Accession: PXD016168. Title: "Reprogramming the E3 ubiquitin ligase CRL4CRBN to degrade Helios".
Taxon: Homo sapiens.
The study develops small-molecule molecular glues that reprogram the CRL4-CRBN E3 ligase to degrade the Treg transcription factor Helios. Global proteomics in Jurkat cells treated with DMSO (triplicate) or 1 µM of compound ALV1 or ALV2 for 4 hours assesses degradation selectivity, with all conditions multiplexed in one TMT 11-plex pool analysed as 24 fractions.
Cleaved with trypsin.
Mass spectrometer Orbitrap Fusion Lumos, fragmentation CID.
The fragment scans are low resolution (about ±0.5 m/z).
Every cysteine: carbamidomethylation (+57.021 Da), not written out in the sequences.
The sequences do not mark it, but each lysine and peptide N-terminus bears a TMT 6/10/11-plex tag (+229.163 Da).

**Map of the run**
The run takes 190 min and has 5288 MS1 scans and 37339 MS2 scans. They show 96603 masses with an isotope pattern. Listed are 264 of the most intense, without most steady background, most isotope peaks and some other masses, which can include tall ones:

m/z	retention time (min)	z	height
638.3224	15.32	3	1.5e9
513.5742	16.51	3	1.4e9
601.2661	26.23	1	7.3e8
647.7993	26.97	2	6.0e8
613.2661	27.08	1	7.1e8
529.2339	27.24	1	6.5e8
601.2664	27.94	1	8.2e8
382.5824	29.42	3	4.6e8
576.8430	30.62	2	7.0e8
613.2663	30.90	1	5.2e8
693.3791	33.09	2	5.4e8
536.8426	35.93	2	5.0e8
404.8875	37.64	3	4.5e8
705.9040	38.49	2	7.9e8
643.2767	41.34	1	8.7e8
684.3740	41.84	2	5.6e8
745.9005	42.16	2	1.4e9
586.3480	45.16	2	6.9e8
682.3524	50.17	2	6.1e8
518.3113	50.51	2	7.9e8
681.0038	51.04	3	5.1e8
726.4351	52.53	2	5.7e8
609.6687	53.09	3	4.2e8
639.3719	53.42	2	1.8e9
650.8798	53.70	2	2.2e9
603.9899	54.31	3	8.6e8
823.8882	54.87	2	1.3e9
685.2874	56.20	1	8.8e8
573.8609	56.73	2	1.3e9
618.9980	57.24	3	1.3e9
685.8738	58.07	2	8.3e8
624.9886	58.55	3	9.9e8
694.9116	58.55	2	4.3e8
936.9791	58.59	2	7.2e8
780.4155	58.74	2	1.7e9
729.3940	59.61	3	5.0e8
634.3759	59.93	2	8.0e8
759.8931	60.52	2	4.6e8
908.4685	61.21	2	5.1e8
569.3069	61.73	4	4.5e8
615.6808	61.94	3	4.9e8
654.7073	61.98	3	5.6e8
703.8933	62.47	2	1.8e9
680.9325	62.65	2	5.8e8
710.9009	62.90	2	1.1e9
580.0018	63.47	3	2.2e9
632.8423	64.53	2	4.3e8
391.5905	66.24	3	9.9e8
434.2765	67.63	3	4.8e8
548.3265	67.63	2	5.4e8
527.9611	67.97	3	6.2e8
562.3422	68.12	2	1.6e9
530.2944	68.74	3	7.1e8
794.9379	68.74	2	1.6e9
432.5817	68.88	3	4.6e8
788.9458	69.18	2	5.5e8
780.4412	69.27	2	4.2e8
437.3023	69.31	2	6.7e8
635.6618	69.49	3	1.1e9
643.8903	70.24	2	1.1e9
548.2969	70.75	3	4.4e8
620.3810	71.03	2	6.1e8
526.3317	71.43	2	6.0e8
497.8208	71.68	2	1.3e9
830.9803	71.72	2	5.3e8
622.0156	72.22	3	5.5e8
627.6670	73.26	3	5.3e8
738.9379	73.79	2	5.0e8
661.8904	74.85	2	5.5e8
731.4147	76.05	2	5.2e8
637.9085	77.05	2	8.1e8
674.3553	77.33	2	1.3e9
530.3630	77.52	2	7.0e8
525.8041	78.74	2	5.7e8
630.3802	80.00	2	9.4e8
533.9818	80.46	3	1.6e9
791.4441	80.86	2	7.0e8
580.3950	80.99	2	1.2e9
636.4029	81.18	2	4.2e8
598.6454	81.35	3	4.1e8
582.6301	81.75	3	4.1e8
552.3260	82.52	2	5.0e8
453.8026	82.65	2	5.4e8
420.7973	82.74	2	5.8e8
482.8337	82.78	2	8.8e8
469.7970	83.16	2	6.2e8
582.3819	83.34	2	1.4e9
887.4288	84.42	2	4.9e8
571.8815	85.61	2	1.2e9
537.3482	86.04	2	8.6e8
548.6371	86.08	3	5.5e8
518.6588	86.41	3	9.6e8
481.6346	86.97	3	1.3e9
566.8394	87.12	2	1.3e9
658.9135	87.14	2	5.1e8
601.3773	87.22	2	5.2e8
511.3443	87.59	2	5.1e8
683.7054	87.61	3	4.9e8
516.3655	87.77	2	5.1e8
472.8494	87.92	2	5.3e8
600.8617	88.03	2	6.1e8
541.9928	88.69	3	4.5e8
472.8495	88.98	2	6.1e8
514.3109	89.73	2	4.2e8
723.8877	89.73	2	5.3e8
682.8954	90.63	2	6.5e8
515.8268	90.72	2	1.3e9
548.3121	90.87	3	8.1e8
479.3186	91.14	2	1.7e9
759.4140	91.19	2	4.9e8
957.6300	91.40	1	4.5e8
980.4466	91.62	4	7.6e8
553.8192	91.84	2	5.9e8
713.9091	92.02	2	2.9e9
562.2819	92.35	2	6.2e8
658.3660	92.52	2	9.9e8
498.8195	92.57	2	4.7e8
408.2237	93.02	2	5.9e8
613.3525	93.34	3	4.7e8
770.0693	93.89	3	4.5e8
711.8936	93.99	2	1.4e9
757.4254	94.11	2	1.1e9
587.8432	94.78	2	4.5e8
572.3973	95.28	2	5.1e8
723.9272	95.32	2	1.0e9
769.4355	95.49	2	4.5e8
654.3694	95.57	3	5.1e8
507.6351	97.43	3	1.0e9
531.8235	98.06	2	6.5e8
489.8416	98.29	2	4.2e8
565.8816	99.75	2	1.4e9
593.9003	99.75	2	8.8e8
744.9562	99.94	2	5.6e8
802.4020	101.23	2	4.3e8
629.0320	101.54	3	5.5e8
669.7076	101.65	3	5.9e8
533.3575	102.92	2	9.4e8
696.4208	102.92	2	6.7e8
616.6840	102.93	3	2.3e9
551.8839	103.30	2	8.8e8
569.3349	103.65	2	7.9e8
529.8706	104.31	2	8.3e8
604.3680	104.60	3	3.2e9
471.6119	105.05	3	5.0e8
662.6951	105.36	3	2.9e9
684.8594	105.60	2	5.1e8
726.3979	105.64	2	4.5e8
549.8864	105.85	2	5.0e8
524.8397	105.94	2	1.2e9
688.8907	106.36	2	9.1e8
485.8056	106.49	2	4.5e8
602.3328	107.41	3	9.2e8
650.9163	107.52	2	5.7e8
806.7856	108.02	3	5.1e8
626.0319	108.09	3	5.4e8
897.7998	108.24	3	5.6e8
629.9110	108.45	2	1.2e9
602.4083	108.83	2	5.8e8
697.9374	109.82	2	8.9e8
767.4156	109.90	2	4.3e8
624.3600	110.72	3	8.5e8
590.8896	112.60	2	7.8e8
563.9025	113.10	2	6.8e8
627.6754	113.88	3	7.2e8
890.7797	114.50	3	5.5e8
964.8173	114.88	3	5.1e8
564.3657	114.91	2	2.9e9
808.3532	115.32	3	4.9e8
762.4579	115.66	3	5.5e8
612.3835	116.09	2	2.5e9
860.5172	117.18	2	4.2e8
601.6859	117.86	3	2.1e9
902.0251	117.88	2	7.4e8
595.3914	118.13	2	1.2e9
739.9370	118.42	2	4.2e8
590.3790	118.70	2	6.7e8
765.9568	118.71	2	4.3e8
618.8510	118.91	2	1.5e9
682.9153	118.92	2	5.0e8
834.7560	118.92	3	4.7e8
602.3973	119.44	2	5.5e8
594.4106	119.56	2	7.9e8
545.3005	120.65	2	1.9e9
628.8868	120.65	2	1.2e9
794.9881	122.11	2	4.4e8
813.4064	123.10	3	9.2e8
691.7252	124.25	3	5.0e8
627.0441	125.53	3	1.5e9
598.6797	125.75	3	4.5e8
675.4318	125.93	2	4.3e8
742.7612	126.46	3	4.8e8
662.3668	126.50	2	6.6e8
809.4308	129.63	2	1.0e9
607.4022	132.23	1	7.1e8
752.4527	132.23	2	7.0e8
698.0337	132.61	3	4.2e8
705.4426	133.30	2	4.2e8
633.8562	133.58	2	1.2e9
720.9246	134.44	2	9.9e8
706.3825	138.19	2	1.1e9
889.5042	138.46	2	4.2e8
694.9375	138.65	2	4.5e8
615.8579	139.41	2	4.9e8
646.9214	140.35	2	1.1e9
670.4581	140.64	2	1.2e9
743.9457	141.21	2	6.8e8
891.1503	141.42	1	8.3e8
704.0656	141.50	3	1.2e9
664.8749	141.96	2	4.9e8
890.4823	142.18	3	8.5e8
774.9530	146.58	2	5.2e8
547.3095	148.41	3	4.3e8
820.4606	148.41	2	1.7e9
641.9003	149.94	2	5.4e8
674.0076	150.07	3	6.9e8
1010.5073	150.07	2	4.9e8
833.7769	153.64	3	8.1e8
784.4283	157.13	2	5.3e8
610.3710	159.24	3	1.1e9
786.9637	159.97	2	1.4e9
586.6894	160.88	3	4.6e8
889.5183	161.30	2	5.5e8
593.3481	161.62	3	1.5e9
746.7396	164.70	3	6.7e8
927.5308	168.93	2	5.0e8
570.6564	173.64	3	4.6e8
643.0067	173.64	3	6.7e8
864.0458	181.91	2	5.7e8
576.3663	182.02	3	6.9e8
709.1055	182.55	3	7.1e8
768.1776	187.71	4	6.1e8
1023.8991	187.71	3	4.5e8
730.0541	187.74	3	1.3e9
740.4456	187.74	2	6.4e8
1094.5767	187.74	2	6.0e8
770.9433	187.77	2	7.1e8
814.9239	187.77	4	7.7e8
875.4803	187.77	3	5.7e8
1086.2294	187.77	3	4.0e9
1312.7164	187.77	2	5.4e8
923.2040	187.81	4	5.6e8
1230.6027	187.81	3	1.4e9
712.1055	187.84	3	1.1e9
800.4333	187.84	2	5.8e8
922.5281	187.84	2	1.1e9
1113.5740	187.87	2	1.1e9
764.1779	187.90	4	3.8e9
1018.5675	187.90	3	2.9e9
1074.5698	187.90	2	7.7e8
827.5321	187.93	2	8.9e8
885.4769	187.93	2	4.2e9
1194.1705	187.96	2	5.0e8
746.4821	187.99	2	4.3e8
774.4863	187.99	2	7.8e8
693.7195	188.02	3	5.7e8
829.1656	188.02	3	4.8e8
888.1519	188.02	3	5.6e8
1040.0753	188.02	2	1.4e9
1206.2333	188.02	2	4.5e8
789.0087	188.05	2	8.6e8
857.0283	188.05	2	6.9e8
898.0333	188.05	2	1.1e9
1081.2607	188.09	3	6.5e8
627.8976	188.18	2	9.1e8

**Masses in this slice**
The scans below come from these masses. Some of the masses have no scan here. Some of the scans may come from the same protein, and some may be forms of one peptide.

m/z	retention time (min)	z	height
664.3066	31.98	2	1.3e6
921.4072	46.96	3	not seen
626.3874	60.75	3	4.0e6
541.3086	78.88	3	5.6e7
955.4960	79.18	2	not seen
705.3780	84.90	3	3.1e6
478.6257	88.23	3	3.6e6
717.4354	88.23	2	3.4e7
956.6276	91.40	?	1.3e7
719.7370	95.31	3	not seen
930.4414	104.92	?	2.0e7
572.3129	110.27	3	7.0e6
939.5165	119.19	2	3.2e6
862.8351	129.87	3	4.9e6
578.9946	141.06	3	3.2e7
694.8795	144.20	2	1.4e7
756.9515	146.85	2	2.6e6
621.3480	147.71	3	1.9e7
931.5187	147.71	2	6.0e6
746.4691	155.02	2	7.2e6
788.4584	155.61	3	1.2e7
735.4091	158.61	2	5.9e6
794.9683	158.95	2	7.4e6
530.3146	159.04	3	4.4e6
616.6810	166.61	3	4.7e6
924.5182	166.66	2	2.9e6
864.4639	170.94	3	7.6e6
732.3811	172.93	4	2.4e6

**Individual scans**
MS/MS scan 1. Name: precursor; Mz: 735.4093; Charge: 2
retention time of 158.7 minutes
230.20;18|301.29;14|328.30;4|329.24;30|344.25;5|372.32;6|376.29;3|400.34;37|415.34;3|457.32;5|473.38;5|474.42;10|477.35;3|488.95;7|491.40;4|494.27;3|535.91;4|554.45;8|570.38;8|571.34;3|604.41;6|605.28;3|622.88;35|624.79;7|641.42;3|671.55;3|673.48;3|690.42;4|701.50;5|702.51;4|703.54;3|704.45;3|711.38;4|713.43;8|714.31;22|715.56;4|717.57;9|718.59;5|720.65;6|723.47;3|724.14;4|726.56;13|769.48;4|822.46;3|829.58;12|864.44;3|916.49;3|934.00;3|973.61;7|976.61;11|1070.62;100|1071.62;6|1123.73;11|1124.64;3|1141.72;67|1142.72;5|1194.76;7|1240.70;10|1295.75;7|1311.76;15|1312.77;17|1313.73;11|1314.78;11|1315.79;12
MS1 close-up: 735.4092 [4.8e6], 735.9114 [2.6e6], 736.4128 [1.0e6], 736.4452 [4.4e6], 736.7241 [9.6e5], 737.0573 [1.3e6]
Top candidate: VAPGFQFFATR
Reliability: confident, 99%
From: Midasin (MDN1, Q9NU22)
Fragment matches: {"301.29": "a1", "329.24": "b1", "372.32": "a2", "400.34": "b2", "477.35": "y4-NH3", "494.27": "y4", "535.91": "y9^2", "554.45": "b4", "641.42": "y5", "673.48": "a5", "701.50": "b5", "726.56": "precursor-H2O^2", "769.48": "y6", "829.58": "b6", "916.49": "y7", "973.61": "y8", "976.61": "b7", "1070.62": "y9", "1071.62": "y9 13C", "1123.73": "b8", "1141.72": "y10", "1142.72": "y10 13C", "1194.76": "b9", "1295.75": "b10"}

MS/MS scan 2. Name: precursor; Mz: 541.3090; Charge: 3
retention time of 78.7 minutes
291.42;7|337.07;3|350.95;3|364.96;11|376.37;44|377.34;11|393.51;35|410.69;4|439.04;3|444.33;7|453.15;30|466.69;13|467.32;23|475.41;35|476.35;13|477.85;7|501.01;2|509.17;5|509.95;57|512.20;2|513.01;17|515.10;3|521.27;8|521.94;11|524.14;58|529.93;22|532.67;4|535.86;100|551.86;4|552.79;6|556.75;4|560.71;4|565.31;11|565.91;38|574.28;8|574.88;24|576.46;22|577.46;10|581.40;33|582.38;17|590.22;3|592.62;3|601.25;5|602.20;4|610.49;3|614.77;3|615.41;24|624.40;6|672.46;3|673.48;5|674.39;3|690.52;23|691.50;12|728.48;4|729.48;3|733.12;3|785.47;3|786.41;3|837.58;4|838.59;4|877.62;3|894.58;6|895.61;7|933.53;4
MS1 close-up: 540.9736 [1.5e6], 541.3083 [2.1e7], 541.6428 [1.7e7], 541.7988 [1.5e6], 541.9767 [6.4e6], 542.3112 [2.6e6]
Top candidate: VDHFGFNTVK
Reliability: confident, 99%
From: Lysosomal Pro-X carboxypeptidase (PRCP, P42785)
Fragment matches: {"364.96": "b4^2", "376.37": "y1", "377.34": "y1 13C", "393.51": "b5^2", "444.33": "b2", "466.69": "b6^2", "475.41": "y2", "476.35": "y2 13C", "524.14": "b7^2", "565.31": "b8-H2O^2", "574.28": "b8^2", "576.46": "y3", "577.46": "y3 13C", "581.40": "b3", "582.38": "b3 13C", "672.46": "y4-H2O", "673.48": "y4-NH3", "690.52": "y4", "691.50": "y4 13C", "728.48": "b4", "785.47": "b5", "837.58": "y5", "894.58": "y6"}

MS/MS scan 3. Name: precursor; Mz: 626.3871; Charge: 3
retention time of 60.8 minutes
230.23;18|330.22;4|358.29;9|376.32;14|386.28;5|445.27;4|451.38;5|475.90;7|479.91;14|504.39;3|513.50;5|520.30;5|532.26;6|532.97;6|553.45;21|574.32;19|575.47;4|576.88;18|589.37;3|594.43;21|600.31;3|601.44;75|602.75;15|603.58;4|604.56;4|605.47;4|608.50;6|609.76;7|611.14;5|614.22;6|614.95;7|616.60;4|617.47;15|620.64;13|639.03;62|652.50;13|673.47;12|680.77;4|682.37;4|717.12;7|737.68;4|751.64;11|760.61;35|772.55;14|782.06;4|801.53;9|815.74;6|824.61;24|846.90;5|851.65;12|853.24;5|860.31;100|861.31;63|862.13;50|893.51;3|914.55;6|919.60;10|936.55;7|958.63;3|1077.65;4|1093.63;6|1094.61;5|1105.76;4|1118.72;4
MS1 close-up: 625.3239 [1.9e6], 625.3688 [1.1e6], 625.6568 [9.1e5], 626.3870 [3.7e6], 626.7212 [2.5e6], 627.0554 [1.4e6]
Top candidate: QSEVVFKPQK
Reliability: confident, 99%
From: Glycerol kinase 5 (GK5, Q6ZS86)
Fragment matches: {"330.22": "a1", "358.29": "b1", "376.32": "y1", "445.27": "b2", "479.91": "y4^2", "504.39": "y2", "553.45": "y5^2", "574.32": "b3", "575.47": "b3 13C", "601.44": "y3", "602.75": "y6^2", "620.64": "precursor-H2O^3", "639.03": "b7^2", "652.50": "y7^2", "673.47": "b4", "717.12": "y8^2", "751.64": "b9^2 or y9-H2O^2", "760.61": "y9^2", "772.55": "b5", "919.60": "b6", "958.63": "y4", "1105.76": "y5"}

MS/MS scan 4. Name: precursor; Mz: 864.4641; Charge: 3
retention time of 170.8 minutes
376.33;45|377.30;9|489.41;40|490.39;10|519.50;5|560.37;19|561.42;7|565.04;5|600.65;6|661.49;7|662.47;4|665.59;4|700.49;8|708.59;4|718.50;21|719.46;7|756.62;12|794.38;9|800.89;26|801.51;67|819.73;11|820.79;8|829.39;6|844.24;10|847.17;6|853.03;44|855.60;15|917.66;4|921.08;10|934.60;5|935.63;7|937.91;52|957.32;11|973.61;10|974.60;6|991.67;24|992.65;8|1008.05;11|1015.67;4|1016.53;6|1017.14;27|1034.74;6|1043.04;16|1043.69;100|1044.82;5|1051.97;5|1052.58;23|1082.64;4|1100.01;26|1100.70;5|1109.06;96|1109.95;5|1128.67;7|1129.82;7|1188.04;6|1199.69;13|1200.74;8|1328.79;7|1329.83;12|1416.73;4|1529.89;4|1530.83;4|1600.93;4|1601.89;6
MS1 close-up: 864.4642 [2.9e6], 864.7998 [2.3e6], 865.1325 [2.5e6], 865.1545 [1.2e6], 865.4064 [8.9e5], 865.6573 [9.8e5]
Top candidate: IGQEVVCLAESNAGDTGTAIK
Reliability: confident, 99%
From: Glycerol kinase 5 (GK5, Q6ZS86)
Fragment matches: {"376.33": "y1", "377.30": "y1 13C", "489.41": "y2", "490.39": "y2 13C", "560.37": "y3", "561.42": "y3 13C", "661.49": "y4", "700.49": "y5-H2O", "708.59": "b11^2", "718.50": "y5", "719.46": "y5 13C", "756.62": "b12-H2O^2 or b5", "800.89": "b13^2", "819.73": "y6", "829.39": "b14^2", "855.60": "b6", "934.60": "y7", "937.91": "b16^2", "973.61": "y8-H2O", "991.67": "y8", "992.65": "y8 13C", "1015.67": "b7", "1016.53": "b18^2", "1043.04": "b19-H2O^2", "1051.97": "b19^2", "1100.70": "a8", "1128.67": "b8", "1199.69": "b9", "1200.74": "b9 13C", "1328.79": "b10", "1529.89": "b12", "1530.83": "b12 13C", "1600.93": "b13"}

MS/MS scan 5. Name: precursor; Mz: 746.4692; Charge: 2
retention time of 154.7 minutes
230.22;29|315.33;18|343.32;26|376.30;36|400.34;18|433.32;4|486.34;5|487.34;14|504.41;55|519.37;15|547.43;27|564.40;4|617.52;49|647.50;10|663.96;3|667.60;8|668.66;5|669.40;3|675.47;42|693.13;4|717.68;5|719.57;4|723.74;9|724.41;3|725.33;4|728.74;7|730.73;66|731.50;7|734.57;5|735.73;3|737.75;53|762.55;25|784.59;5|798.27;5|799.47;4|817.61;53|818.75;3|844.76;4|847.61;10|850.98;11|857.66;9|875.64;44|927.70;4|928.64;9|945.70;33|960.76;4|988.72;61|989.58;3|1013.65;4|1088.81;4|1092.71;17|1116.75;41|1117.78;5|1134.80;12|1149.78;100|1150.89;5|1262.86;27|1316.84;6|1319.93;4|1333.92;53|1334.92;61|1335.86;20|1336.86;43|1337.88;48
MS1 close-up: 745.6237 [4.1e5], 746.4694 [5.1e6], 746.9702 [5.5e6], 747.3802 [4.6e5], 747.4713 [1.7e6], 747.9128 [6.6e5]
Top candidate: IGFQSLIQK
Reliability: confident, 99%
From: Myotubularin-related protein 12 (MTMR12, Q9C0I1)
Fragment matches: {"315.33": "a1", "343.32": "b1", "376.30": "y1", "400.34": "b2", "486.34": "y2-H2O", "487.34": "y2-NH3", "504.41": "y2", "519.37": "a3", "547.43": "b3", "617.52": "y3", "647.50": "a4", "675.47": "b4", "730.73": "y4", "734.57": "a5", "737.75": "precursor-H2O^2", "762.55": "b5", "817.61": "y5", "818.75": "y5 13C", "847.61": "a6", "857.66": "b6-H2O", "875.64": "b6", "927.70": "y6-H2O", "928.64": "y6-NH3", "945.70": "y6", "960.76": "a7", "988.72": "b7", "989.58": "b7 13C", "1088.81": "a8", "1092.71": "y7", "1116.75": "b8", "1117.78": "b8 13C", "1149.78": "y8", "1150.89": "y8 13C"}

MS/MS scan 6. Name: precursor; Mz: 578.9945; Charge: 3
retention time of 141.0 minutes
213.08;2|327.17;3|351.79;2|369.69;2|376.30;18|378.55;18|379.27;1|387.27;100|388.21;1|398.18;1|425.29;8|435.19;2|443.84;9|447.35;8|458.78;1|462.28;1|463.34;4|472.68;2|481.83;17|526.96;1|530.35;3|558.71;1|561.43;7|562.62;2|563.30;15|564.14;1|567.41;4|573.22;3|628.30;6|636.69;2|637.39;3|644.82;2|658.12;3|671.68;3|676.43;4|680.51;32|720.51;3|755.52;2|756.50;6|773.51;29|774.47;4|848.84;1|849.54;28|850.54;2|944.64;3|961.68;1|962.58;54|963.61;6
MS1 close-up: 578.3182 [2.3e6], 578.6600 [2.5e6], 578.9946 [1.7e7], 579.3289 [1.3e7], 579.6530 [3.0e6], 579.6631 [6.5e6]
Top candidate: EITFELPDNAK
Reliability: possible, 50%
Alternative assignments: ELTFELPDNAK [possible, 50%]
Mass alone cannot separate the I and L versions.
From: Isoform 2 of TIR domain-containing adapter molecule 2 (TICAM2, Q86XR7-2) (or a close relative)
Fragment matches, taking the likeliest candidate: {"376.30": "y1", "387.27": "y5^2", "425.29": "b5^2", "443.84": "y6^2", "447.35": "y2", "481.83": "b6^2", "530.35": "b7^2", "561.43": "y3", "562.62": "y3 13C", "676.43": "y4", "680.51": "b10^2", "720.51": "b4", "756.50": "y5-NH3", "773.51": "y5", "774.47": "y5 13C", "849.54": "b5", "850.54": "b5 13C", "944.64": "b6-H2O", "962.58": "b6", "963.61": "b6 13C"}

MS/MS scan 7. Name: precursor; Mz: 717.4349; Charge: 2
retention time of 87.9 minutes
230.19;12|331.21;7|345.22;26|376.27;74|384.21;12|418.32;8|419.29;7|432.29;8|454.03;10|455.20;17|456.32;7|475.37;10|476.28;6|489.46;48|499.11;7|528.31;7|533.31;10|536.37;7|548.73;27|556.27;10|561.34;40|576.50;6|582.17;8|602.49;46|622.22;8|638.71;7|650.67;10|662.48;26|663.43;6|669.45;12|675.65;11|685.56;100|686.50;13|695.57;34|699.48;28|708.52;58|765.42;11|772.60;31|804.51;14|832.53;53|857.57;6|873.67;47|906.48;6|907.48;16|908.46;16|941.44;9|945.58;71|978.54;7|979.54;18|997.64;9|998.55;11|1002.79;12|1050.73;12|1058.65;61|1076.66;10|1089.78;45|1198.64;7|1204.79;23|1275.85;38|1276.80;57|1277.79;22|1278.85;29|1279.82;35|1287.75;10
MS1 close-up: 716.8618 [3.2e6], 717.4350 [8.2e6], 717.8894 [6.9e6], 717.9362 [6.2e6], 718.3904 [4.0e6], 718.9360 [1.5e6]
Top candidate: DSETGLLIK
Reliability: confident, 99%
From: Midasin (MDN1, Q9NU22)
Fragment matches: {"345.22": "b1", "376.27": "y1", "432.29": "b2", "489.46": "y2", "533.31": "a3", "536.37": "y8-H2O^2", "561.34": "b3", "602.49": "y3", "662.48": "b4", "663.43": "b4 13C", "708.52": "precursor-H2O^2", "772.60": "y5", "804.51": "a6", "832.53": "b6", "873.67": "y6", "945.58": "b7", "1002.79": "y7", "1058.65": "b8", "1089.78": "y8"}

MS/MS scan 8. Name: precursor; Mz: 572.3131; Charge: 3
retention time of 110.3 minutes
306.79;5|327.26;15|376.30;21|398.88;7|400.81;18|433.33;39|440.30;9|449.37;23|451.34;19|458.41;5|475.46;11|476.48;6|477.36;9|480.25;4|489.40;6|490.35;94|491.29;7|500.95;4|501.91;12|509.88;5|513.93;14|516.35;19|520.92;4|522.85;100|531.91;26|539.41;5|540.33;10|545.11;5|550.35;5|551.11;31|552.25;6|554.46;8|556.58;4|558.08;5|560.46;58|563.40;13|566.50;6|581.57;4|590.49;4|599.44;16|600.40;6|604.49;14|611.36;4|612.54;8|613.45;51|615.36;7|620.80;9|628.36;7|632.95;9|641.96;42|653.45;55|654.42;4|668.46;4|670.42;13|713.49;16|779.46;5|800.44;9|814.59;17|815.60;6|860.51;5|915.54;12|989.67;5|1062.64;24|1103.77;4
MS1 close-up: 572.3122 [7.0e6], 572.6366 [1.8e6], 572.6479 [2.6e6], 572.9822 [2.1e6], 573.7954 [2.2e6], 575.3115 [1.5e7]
Top candidate: PSWITTM(+15.99)YGGK
Reliability: confident, 99%
From: Lysosomal Pro-X carboxypeptidase (PRCP, P42785)
Fragment matches: {"327.26": "b1", "376.30": "y1", "398.88": "b5-H2O^2", "400.81": "y5^2", "433.33": "y2", "449.37": "b6-H2O^2", "451.34": "y6^2", "458.41": "b6^2", "490.35": "y3", "491.29": "y3 13C", "501.91": "y7^2", "522.85": "b7-H2O^2", "531.91": "b7^2", "604.49": "b8-H2O^2", "613.45": "b8^2", "632.95": "b9-H2O^2", "641.96": "b9^2", "653.45": "y4", "654.42": "y4 13C", "670.42": "b10^2", "713.49": "b4", "800.44": "y5", "814.59": "b5", "815.60": "b5 13C", "915.54": "b6", "1062.64": "b7"}

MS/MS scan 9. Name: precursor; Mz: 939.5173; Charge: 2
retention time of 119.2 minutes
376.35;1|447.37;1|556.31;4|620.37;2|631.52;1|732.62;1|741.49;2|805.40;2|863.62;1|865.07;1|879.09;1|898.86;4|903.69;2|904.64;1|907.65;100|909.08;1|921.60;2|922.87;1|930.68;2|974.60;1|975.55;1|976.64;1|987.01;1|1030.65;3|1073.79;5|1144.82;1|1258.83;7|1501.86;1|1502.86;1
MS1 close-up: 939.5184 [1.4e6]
Top candidate: M(+15.99)QDNAPLMTALAK
Reliability: probable, 90%
From: Signal recognition particle receptor subunit alpha (SRPRA, P08240)
Fragment matches: {"376.35": "y1", "447.37": "y2", "620.37": "b3", "631.52": "y4", "805.40": "b5", "1073.79": "y8", "1258.83": "y10", "1502.86": "b12"}

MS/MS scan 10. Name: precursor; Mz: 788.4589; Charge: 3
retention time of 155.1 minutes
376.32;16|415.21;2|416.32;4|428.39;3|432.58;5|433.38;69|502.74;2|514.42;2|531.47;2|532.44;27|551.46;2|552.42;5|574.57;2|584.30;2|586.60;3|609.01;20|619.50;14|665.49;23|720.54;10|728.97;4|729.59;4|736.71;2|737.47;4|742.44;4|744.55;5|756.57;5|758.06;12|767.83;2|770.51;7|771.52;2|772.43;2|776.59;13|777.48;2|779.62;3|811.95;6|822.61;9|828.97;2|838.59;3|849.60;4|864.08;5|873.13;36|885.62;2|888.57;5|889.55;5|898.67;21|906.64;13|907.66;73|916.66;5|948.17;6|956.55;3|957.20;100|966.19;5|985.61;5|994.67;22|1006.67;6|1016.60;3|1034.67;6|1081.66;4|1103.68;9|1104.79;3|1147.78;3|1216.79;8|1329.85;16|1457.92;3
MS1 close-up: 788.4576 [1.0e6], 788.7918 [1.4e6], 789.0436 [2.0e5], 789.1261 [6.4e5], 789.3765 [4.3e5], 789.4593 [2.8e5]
Top candidate: VVSAGTYPVLIQGETSVGK
Reliability: confident, 99%
From: Midasin (MDN1, Q9NU22)
Fragment matches: {"376.32": "y1", "428.39": "b2", "433.38": "y2", "514.42": "y3-H2O", "532.44": "y3", "552.42": "b9^2", "586.60": "b4", "609.01": "b10^2", "619.50": "y4", "665.49": "b11^2", "720.54": "y5", "728.97": "y12^2", "744.55": "b6", "758.06": "b13^2", "822.61": "b14^2", "849.60": "y6", "864.08": "b15-H2O^2", "873.13": "b15^2", "888.57": "y7-H2O", "906.64": "y7", "907.66": "b7 or b16-H2O^2", "957.20": "b17-H2O^2", "966.19": "b17^2", "985.61": "b18-H2O^2", "994.67": "b18^2", "1016.60": "y8-H2O", "1034.67": "y8", "1103.68": "b9", "1104.79": "b9 13C", "1147.78": "y9", "1216.79": "b10", "1329.85": "b11", "1457.92": "b12"}

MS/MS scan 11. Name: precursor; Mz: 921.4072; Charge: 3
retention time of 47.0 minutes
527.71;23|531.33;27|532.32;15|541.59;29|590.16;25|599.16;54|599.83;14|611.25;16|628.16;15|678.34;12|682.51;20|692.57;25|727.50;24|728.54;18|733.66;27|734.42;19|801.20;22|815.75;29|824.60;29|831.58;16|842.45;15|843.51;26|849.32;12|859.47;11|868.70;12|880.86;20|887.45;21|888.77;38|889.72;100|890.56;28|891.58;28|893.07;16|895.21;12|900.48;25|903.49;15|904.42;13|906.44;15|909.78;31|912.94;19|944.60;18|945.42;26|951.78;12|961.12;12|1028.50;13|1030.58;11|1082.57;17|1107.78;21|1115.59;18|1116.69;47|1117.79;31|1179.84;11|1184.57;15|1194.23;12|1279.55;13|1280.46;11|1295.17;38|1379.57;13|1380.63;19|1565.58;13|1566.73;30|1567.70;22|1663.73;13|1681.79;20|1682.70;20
Top candidate: ATEPVCGHN(+0.98)GETYSSVCAAYSDR as its M+1 isotope
Reliability: probable, 90%
From: Reversion-inducing cysteine-rich protein with Kazal motifs (RECK, O95980)
Fragment matches: {"531.33": "b3", "541.59": "b8^2", "599.16": "b9^2", "611.25": "y5", "628.16": "b4", "682.51": "y6", "727.50": "b5", "842.45": "y7", "887.45": "b6", "909.78": "y16^2", "944.60": "b7", "1028.50": "y9", "1115.59": "y10", "1379.57": "y12", "1565.58": "y14"}

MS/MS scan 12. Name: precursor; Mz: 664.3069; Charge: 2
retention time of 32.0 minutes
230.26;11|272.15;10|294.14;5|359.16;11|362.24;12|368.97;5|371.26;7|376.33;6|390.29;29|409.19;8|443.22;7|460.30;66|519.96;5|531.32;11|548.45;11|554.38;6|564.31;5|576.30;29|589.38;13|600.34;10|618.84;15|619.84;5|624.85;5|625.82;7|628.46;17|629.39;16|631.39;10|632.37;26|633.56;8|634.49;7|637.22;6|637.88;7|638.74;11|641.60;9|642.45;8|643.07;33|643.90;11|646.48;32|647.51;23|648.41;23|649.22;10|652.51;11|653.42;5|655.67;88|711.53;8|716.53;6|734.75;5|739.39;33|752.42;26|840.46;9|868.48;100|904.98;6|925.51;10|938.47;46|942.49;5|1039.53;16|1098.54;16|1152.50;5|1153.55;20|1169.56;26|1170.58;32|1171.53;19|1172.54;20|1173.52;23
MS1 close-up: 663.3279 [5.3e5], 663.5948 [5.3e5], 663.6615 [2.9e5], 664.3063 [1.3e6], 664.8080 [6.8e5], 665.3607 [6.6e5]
Top candidate: CWYEGNNR
Reliability: confident, 99%
From: Single-strand DNA endonuclease ASTE1 (ASTE1, Q2TB18)
Fragment matches: {"272.15": "y2-NH3", "362.24": "a1", "390.29": "b1", "443.22": "y4-NH3", "460.30": "y4", "548.45": "a2", "576.30": "b2", "589.38": "y5", "655.67": "precursor-H2O^2", "711.53": "a3", "739.39": "b3", "752.42": "y6", "840.46": "a4", "868.48": "b4", "925.51": "b5", "938.47": "y7", "1039.53": "b6", "1153.55": "b7"}

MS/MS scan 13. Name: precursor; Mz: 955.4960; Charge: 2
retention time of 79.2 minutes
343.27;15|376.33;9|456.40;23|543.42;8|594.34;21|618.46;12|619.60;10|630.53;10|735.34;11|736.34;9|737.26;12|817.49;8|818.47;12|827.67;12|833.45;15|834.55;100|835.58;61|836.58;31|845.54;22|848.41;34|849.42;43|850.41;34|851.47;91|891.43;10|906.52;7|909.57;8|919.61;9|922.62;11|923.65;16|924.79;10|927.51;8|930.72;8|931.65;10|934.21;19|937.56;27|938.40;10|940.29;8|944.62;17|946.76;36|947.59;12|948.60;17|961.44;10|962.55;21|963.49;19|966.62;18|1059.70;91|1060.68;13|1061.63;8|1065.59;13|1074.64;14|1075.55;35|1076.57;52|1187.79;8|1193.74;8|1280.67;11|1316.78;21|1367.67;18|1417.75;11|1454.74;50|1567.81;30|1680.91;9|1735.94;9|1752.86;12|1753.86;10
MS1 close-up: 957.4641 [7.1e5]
Top candidate: LISSSQVDQETGFNR
Reliability: confident, 99%
From: E3 ubiquitin-protein ligase Praja-2 (PJA2, O43164)
Fragment matches: {"343.27": "b1", "456.40": "b2", "543.42": "b3", "594.34": "y5", "630.53": "b4", "817.49": "a6", "827.67": "b6-H2O", "833.45": "y7-H2O", "845.54": "b6", "851.47": "y7", "927.51": "b7-NH3", "944.62": "b7", "946.76": "precursor-H2O^2", "966.62": "y8", "1059.70": "b8", "1060.68": "b8 13C", "1065.59": "y9", "1187.79": "b9", "1193.74": "y10", "1280.67": "y11", "1316.78": "b10", "1367.67": "y12", "1417.75": "b11", "1454.74": "y13", "1567.81": "y14", "1735.94": "b14"}

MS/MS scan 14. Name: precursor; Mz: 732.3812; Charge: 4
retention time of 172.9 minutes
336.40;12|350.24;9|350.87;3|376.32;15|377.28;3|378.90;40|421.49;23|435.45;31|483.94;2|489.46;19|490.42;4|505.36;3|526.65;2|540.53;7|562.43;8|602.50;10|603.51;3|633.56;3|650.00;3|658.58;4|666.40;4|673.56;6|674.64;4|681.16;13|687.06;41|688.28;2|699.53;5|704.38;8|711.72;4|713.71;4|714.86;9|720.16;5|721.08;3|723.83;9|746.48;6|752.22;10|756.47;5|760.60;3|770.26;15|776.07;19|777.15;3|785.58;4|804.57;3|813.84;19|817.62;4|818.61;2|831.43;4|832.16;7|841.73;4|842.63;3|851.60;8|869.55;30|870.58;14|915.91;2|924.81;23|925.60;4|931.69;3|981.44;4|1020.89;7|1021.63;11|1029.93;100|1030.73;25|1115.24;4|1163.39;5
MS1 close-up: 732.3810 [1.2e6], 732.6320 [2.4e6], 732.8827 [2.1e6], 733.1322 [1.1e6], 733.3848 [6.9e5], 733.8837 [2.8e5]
Top candidate: FQGHGIPIWCWSCHNGSALLK
Reliability: confident, 99%
From: Myotubularin-related protein 12 (MTMR12, Q9C0I1)
Fragment matches: {"350.24": "b4^2", "376.32": "y1", "378.90": "b5^2", "435.45": "b6^2", "489.46": "y2", "490.42": "y2 13C", "505.36": "b2", "562.43": "b3", "602.50": "y3", "603.51": "y3 13C", "658.58": "y10^2", "673.56": "y4", "687.06": "y15^3", "699.53": "b4", "752.22": "b17^3", "756.47": "b5", "760.60": "y5", "776.07": "b18^3", "813.84": "b19^3", "817.62": "y6", "818.61": "y6 13C", "831.43": "y12^2", "869.55": "b6", "870.58": "b6 13C", "924.81": "y13^2", "931.69": "y7", "1029.93": "y15^2"}

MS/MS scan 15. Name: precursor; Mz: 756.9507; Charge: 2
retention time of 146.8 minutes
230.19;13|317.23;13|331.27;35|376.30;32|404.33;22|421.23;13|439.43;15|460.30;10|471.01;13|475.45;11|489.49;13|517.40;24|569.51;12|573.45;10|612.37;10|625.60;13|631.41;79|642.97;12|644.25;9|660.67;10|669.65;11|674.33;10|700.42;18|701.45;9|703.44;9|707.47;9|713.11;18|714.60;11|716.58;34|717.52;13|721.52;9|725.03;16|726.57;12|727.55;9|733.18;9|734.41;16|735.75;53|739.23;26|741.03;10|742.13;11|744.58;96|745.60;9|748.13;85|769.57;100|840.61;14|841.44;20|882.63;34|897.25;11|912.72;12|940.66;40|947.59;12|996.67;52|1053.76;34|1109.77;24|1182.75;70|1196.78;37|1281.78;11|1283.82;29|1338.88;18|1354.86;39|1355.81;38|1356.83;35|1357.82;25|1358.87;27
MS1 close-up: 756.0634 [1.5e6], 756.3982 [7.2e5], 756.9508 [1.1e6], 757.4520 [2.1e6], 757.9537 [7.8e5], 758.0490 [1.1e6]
Top candidate: SSLNLPVLEVGR
Reliability: confident, 99%
From: B-cell lymphoma/leukemia 10 (BCL10, O95999)
Fragment matches: {"317.23": "b1", "331.27": "y3", "376.30": "a2", "404.33": "b2", "460.30": "y4", "489.49": "a3", "517.40": "b3", "573.45": "y5", "631.41": "b4", "726.57": "b5-H2O", "744.58": "b5", "745.60": "b5 13C", "748.13": "precursor-H2O^2", "769.57": "y7", "841.44": "b6", "882.63": "y8", "940.66": "b7", "996.67": "y9", "1053.76": "b8", "1109.77": "y10", "1182.75": "b9", "1196.78": "y11", "1281.78": "b10", "1338.88": "b11"}

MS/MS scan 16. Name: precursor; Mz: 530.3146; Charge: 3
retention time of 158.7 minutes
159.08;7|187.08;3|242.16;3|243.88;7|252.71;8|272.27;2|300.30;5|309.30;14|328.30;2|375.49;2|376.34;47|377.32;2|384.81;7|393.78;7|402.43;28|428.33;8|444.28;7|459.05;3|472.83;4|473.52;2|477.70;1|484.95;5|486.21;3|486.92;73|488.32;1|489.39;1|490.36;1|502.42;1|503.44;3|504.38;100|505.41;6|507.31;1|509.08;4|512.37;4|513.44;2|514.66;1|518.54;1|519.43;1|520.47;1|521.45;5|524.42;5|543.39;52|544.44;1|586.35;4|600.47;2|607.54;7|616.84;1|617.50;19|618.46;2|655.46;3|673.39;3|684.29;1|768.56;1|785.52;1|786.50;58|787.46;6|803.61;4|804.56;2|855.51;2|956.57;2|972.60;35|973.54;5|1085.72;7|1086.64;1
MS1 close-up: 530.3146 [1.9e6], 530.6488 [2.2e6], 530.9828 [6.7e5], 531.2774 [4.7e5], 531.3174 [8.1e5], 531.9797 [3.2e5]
Top candidate: PCVSIWLQK
Reliability: confident, 99%
From: E3 ubiquitin-protein ligase Praja-2 (PJA2, O43164) (or a close relative)
Fragment matches: {"159.08": "imm(W)", "252.71": "y2^2", "309.30": "y3^2", "376.34": "y1", "377.32": "y1 13C", "384.81": "b5-H2O^2", "402.43": "y4^2", "459.05": "y5^2", "486.92": "b6^2", "504.38": "y2", "505.41": "y2 13C", "543.39": "b7^2", "586.35": "b3", "607.54": "b8^2", "617.50": "y3", "618.46": "y3 13C", "655.46": "b4-H2O", "673.39": "b4", "786.50": "b5", "787.46": "b5 13C", "803.61": "y4", "804.56": "y4 13C", "972.60": "b6", "973.54": "b6 13C"}

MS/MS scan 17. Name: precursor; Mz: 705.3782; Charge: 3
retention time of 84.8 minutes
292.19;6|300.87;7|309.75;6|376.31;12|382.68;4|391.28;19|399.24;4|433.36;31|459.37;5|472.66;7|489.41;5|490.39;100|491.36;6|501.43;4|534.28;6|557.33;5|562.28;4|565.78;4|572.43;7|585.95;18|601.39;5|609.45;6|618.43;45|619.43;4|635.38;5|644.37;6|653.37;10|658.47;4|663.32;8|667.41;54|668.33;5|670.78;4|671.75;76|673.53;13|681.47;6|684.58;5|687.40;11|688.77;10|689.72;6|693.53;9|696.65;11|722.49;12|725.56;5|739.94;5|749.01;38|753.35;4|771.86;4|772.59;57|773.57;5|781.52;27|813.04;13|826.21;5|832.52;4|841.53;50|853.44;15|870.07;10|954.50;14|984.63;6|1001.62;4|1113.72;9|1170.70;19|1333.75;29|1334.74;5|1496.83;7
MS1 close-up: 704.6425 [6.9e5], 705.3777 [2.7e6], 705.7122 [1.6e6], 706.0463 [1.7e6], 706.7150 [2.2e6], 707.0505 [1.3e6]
Top candidate: QLTVTPDEGYYQGGK
Reliability: confident, 99%
From: NEDD8-conjugating enzyme UBE2F (UBE2F, Q969M7)
Fragment matches: {"309.75": "y4^2", "376.31": "y1", "391.28": "y5^2", "433.36": "y2", "490.39": "y3", "491.36": "y3 13C", "501.43": "y7^2", "565.78": "y8^2", "572.43": "b3", "585.95": "b9^2", "601.39": "y4-NH3", "618.43": "y4", "619.43": "y4 13C", "658.47": "b10-H2O^2", "667.41": "b10^2", "671.75": "y10^2", "722.49": "y11^2", "739.94": "b11-H2O^2", "749.01": "b11^2", "771.86": "y12^2", "781.52": "y5", "813.04": "b12^2", "832.52": "b13-H2O^2", "841.53": "b13^2", "870.07": "b14^2 or y14-H2O^2", "984.63": "b7", "1001.62": "y7", "1113.72": "b8", "1170.70": "b9", "1333.75": "b10", "1334.74": "b10 13C", "1496.83": "b11"}

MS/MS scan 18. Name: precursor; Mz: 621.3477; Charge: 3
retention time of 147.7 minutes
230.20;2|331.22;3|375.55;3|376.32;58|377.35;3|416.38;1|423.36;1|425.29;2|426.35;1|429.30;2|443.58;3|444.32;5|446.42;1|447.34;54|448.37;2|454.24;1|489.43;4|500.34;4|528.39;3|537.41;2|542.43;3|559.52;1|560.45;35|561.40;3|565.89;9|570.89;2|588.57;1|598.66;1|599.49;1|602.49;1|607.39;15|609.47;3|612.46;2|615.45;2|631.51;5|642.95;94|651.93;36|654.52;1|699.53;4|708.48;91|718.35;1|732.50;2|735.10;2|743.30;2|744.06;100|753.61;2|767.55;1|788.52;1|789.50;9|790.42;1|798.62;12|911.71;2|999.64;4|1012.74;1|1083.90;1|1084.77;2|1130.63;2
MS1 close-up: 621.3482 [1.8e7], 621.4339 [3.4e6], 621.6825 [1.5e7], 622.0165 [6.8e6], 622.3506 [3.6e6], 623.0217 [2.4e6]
Against scan 9, the neutral mass is about 16.00 Da lighter. The peaks in common include scan 9's y1, y2 and y4. Moved by the same mass: that scan's b5 to 789.50.
Top candidate: MQDNAPLMTALAK
Reliability: confident, 99%
From: Signal recognition particle receptor subunit alpha (SRPRA, P08240)
Fragment matches: {"376.32": "y1", "377.35": "y1 13C", "429.30": "y2-H2O", "447.34": "y2", "448.37": "y2 13C", "489.43": "b2", "500.34": "b7^2", "528.39": "y8-H2O^2", "542.43": "y3-H2O", "560.45": "y3", "561.40": "y3 13C", "565.89": "b8^2", "607.39": "b9-H2O^2", "631.51": "y4", "642.95": "b10-H2O^2", "651.93": "b10^2", "699.53": "b11-H2O^2", "708.48": "b11^2", "732.50": "y5", "744.06": "b12^2", "789.50": "b5", "790.42": "b5 13C", "999.64": "b7", "1130.63": "b8"}

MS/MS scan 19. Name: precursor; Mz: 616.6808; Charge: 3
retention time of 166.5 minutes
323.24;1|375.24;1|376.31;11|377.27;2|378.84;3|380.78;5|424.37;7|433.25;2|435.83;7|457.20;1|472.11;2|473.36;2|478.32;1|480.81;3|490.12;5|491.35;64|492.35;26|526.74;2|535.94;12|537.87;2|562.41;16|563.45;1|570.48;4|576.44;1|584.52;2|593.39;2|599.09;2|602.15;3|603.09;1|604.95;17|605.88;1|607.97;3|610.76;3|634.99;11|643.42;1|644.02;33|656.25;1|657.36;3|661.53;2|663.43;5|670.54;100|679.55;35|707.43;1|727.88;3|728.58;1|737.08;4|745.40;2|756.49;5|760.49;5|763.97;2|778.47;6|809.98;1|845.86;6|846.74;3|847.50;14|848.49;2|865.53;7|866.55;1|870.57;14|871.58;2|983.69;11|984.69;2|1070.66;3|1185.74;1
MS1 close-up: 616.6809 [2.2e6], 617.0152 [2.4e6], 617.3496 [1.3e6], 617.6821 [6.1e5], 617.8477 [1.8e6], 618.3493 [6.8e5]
Top candidate: LNIWNISDTADK
Reliability: confident, 99%
From: WD repeat-containing protein 7 (WDR7, Q9Y4E6)
Fragment matches: {"376.31": "y1", "377.27": "y1 13C", "424.37": "y6-H2O^2", "433.25": "y6^2", "480.81": "y7-H2O^2", "490.12": "y7^2", "491.35": "y2", "535.94": "b7^2", "562.41": "y3", "563.45": "y3 13C", "570.48": "b3", "593.39": "b8^2", "610.76": "precursor-H2O^3", "634.99": "b9-H2O^2", "644.02": "b9^2", "663.43": "y4", "670.54": "b10-H2O^2", "679.55": "b10^2", "727.88": "b11-H2O^2", "737.08": "b11^2", "756.49": "b4", "760.49": "y5-H2O", "778.47": "y5", "847.50": "y6-H2O", "848.49": "y6-H2O 13C", "865.53": "y6", "866.55": "y6 13C", "870.57": "b5", "871.58": "b5 13C", "983.69": "b6", "984.69": "b6 13C", "1070.66": "b7", "1185.74": "b8"}

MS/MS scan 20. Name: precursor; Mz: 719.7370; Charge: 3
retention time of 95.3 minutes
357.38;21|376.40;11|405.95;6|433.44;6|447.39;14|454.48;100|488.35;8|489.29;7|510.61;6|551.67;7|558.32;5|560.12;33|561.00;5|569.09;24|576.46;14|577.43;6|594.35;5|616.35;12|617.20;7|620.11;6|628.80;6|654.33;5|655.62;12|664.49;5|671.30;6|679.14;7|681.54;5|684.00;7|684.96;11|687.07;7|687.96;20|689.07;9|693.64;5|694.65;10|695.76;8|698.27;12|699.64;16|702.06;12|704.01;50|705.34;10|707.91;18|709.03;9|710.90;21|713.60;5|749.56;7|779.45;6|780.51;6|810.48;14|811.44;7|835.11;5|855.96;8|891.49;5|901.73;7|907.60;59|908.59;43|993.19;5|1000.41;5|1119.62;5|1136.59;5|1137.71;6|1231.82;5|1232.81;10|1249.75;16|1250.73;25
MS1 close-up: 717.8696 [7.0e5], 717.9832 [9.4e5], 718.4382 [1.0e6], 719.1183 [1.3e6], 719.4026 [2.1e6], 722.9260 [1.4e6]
Top candidate: SLWYQQTLPPHEAK as its M+1 isotope
Reliability: probable, 90%
Alternative assignments: SLWYQ(+0.98)QTLPPHEAK [unlikely, 10%]
Either deamidation, or the instrument picked a heavier isotope.
From: Midasin (MDN1, Q9NU22)
Fragment matches, taking the likeliest candidate: {"357.38": "y4^2", "376.40": "y1", "405.95": "y5^2", "447.39": "y2", "454.48": "y6^2 or b5^2", "558.32": "y3-H2O", "560.12": "b7-H2O^2", "569.09": "b7^2", "576.46": "y3", "577.43": "y3 13C", "779.45": "b4", "810.48": "y5", "811.44": "y5 13C", "907.60": "y6 or b5", "1119.62": "b7-NH3", "1136.59": "b7", "1249.75": "y9 or b8"}

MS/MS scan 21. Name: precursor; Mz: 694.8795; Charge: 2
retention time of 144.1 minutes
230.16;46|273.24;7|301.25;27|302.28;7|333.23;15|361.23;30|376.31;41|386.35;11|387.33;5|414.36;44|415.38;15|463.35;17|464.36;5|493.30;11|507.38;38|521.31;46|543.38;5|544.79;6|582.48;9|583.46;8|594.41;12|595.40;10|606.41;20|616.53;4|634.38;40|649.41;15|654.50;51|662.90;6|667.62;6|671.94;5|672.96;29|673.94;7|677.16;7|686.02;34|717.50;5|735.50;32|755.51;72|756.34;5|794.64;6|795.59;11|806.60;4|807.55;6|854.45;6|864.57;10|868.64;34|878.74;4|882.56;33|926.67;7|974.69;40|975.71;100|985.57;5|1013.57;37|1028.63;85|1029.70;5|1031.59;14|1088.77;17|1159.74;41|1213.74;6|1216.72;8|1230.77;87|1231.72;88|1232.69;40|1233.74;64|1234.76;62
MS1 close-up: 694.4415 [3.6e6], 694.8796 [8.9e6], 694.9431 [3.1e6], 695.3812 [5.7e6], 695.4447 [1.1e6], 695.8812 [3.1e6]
Top candidate: MCLTFMK
Reliability: confident, 99%
From: Midasin (MDN1, Q9NU22)
Fragment matches: {"333.23": "a1", "361.23": "b1", "376.31": "y1", "493.30": "a2", "507.38": "y2", "521.31": "b2", "606.41": "a3", "616.53": "b3-H2O", "634.38": "b3", "654.50": "y3", "686.02": "precursor-H2O^2", "717.50": "b4-H2O", "735.50": "b4", "755.51": "y4", "756.34": "y4 13C", "854.45": "a5", "864.57": "b5-H2O", "868.64": "y5", "882.56": "b5", "985.57": "a6", "1013.57": "b6", "1028.63": "y6", "1029.70": "y6 13C"}

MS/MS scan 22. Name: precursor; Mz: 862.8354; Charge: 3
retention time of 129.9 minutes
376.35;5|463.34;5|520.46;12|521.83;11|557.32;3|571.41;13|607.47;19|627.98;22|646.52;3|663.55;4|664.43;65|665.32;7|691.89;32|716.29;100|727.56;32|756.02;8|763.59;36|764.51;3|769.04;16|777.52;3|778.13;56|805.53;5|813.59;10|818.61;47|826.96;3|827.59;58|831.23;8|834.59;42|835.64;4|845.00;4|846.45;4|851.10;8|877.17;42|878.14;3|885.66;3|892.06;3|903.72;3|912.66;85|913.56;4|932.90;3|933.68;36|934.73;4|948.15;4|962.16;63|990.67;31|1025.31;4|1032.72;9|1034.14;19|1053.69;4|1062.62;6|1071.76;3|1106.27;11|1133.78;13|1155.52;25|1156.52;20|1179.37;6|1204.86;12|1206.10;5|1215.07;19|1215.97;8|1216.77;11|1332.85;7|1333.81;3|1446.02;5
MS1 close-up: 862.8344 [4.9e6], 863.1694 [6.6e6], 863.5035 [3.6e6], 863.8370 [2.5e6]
Top candidate: no reliable match

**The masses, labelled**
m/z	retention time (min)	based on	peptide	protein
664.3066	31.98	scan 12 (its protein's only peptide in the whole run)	CWYEGNNR	ASTE1 (rests on one peptide)
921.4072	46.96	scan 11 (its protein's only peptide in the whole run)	ATEPVCGHN(+0.98)GETYSSVCAAYSDR as its M+1 isotope	RECK (rests on one peptide)
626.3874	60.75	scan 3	QSEVVFKPQK	GK5
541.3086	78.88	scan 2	VDHFGFNTVK	PRCP
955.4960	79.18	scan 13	LISSSQVDQETGFNR	PJA2
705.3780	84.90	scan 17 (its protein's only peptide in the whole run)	QLTVTPDEGYYQGGK	UBE2F (rests on one peptide)
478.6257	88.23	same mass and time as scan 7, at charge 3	DSETGLLIK	MDN1
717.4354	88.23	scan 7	DSETGLLIK	MDN1
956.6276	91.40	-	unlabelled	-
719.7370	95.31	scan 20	SLWYQQTLPPHEAK as its M+1 isotope	MDN1
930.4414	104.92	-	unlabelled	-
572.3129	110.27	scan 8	PSWITTM(+15.99)YGGK	PRCP
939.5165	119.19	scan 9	M(+15.99)QDNAPLMTALAK	SRPRA
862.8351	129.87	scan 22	unlabelled	-
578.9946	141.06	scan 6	EITFELPDNAK (I or L uncertain)	TICAM2 (or a close relative)
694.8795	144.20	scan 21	MCLTFMK	MDN1
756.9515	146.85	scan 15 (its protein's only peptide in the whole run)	SSLNLPVLEVGR	BCL10 (rests on one peptide)
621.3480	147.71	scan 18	MQDNAPLMTALAK	SRPRA
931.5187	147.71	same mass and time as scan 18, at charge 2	MQDNAPLMTALAK	SRPRA
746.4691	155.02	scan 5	IGFQSLIQK	MTMR12
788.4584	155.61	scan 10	VVSAGTYPVLIQGETSVGK	MDN1
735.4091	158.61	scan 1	VAPGFQFFATR	MDN1
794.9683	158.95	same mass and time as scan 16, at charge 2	PCVSIWLQK	PJA2 (or a close relative)
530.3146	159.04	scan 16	PCVSIWLQK	PJA2 (or a close relative)
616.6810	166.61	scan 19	LNIWNISDTADK	WDR7
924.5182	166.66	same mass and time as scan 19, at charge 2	LNIWNISDTADK	WDR7
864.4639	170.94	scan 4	IGQEVVCLAESNAGDTGTAIK	GK5
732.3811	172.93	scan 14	FQGHGIPIWCWSCHNGSALLK	MTMR12

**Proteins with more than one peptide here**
- Scans 1, 7, 10, 20 and 21: 5 peptides of Midasin (MDN1, Q9NU22). These scans cover residues 434-444, 782-790, 1072-1090, 3637-3650 and 4067-4073 of its 5596 residues.
- Scans 2 and 8: 2 peptides of Lysosomal Pro-X carboxypeptidase (PRCP, P42785). These scans cover residues 57-66 and 404-414 of its 496 residues.
- Scans 3 and 4: 2 peptides of Glycerol kinase 5 (GK5, Q6ZS86). These scans cover residues 324-344 and 494-503 of its 529 residues.
- Scans 5 and 14: 2 peptides of Myotubularin-related protein 12 (MTMR12, Q9C0I1). These scans cover residues 257-277 and 417-425 of its 747 residues.
- Scans 13 and 16: 2 peptides of E3 ubiquitin-protein ligase Praja-2 (PJA2, O43164). These scans cover residues 321-335 and 659-667 of its 708 residues. 1 of the peptides could also come from a close relative.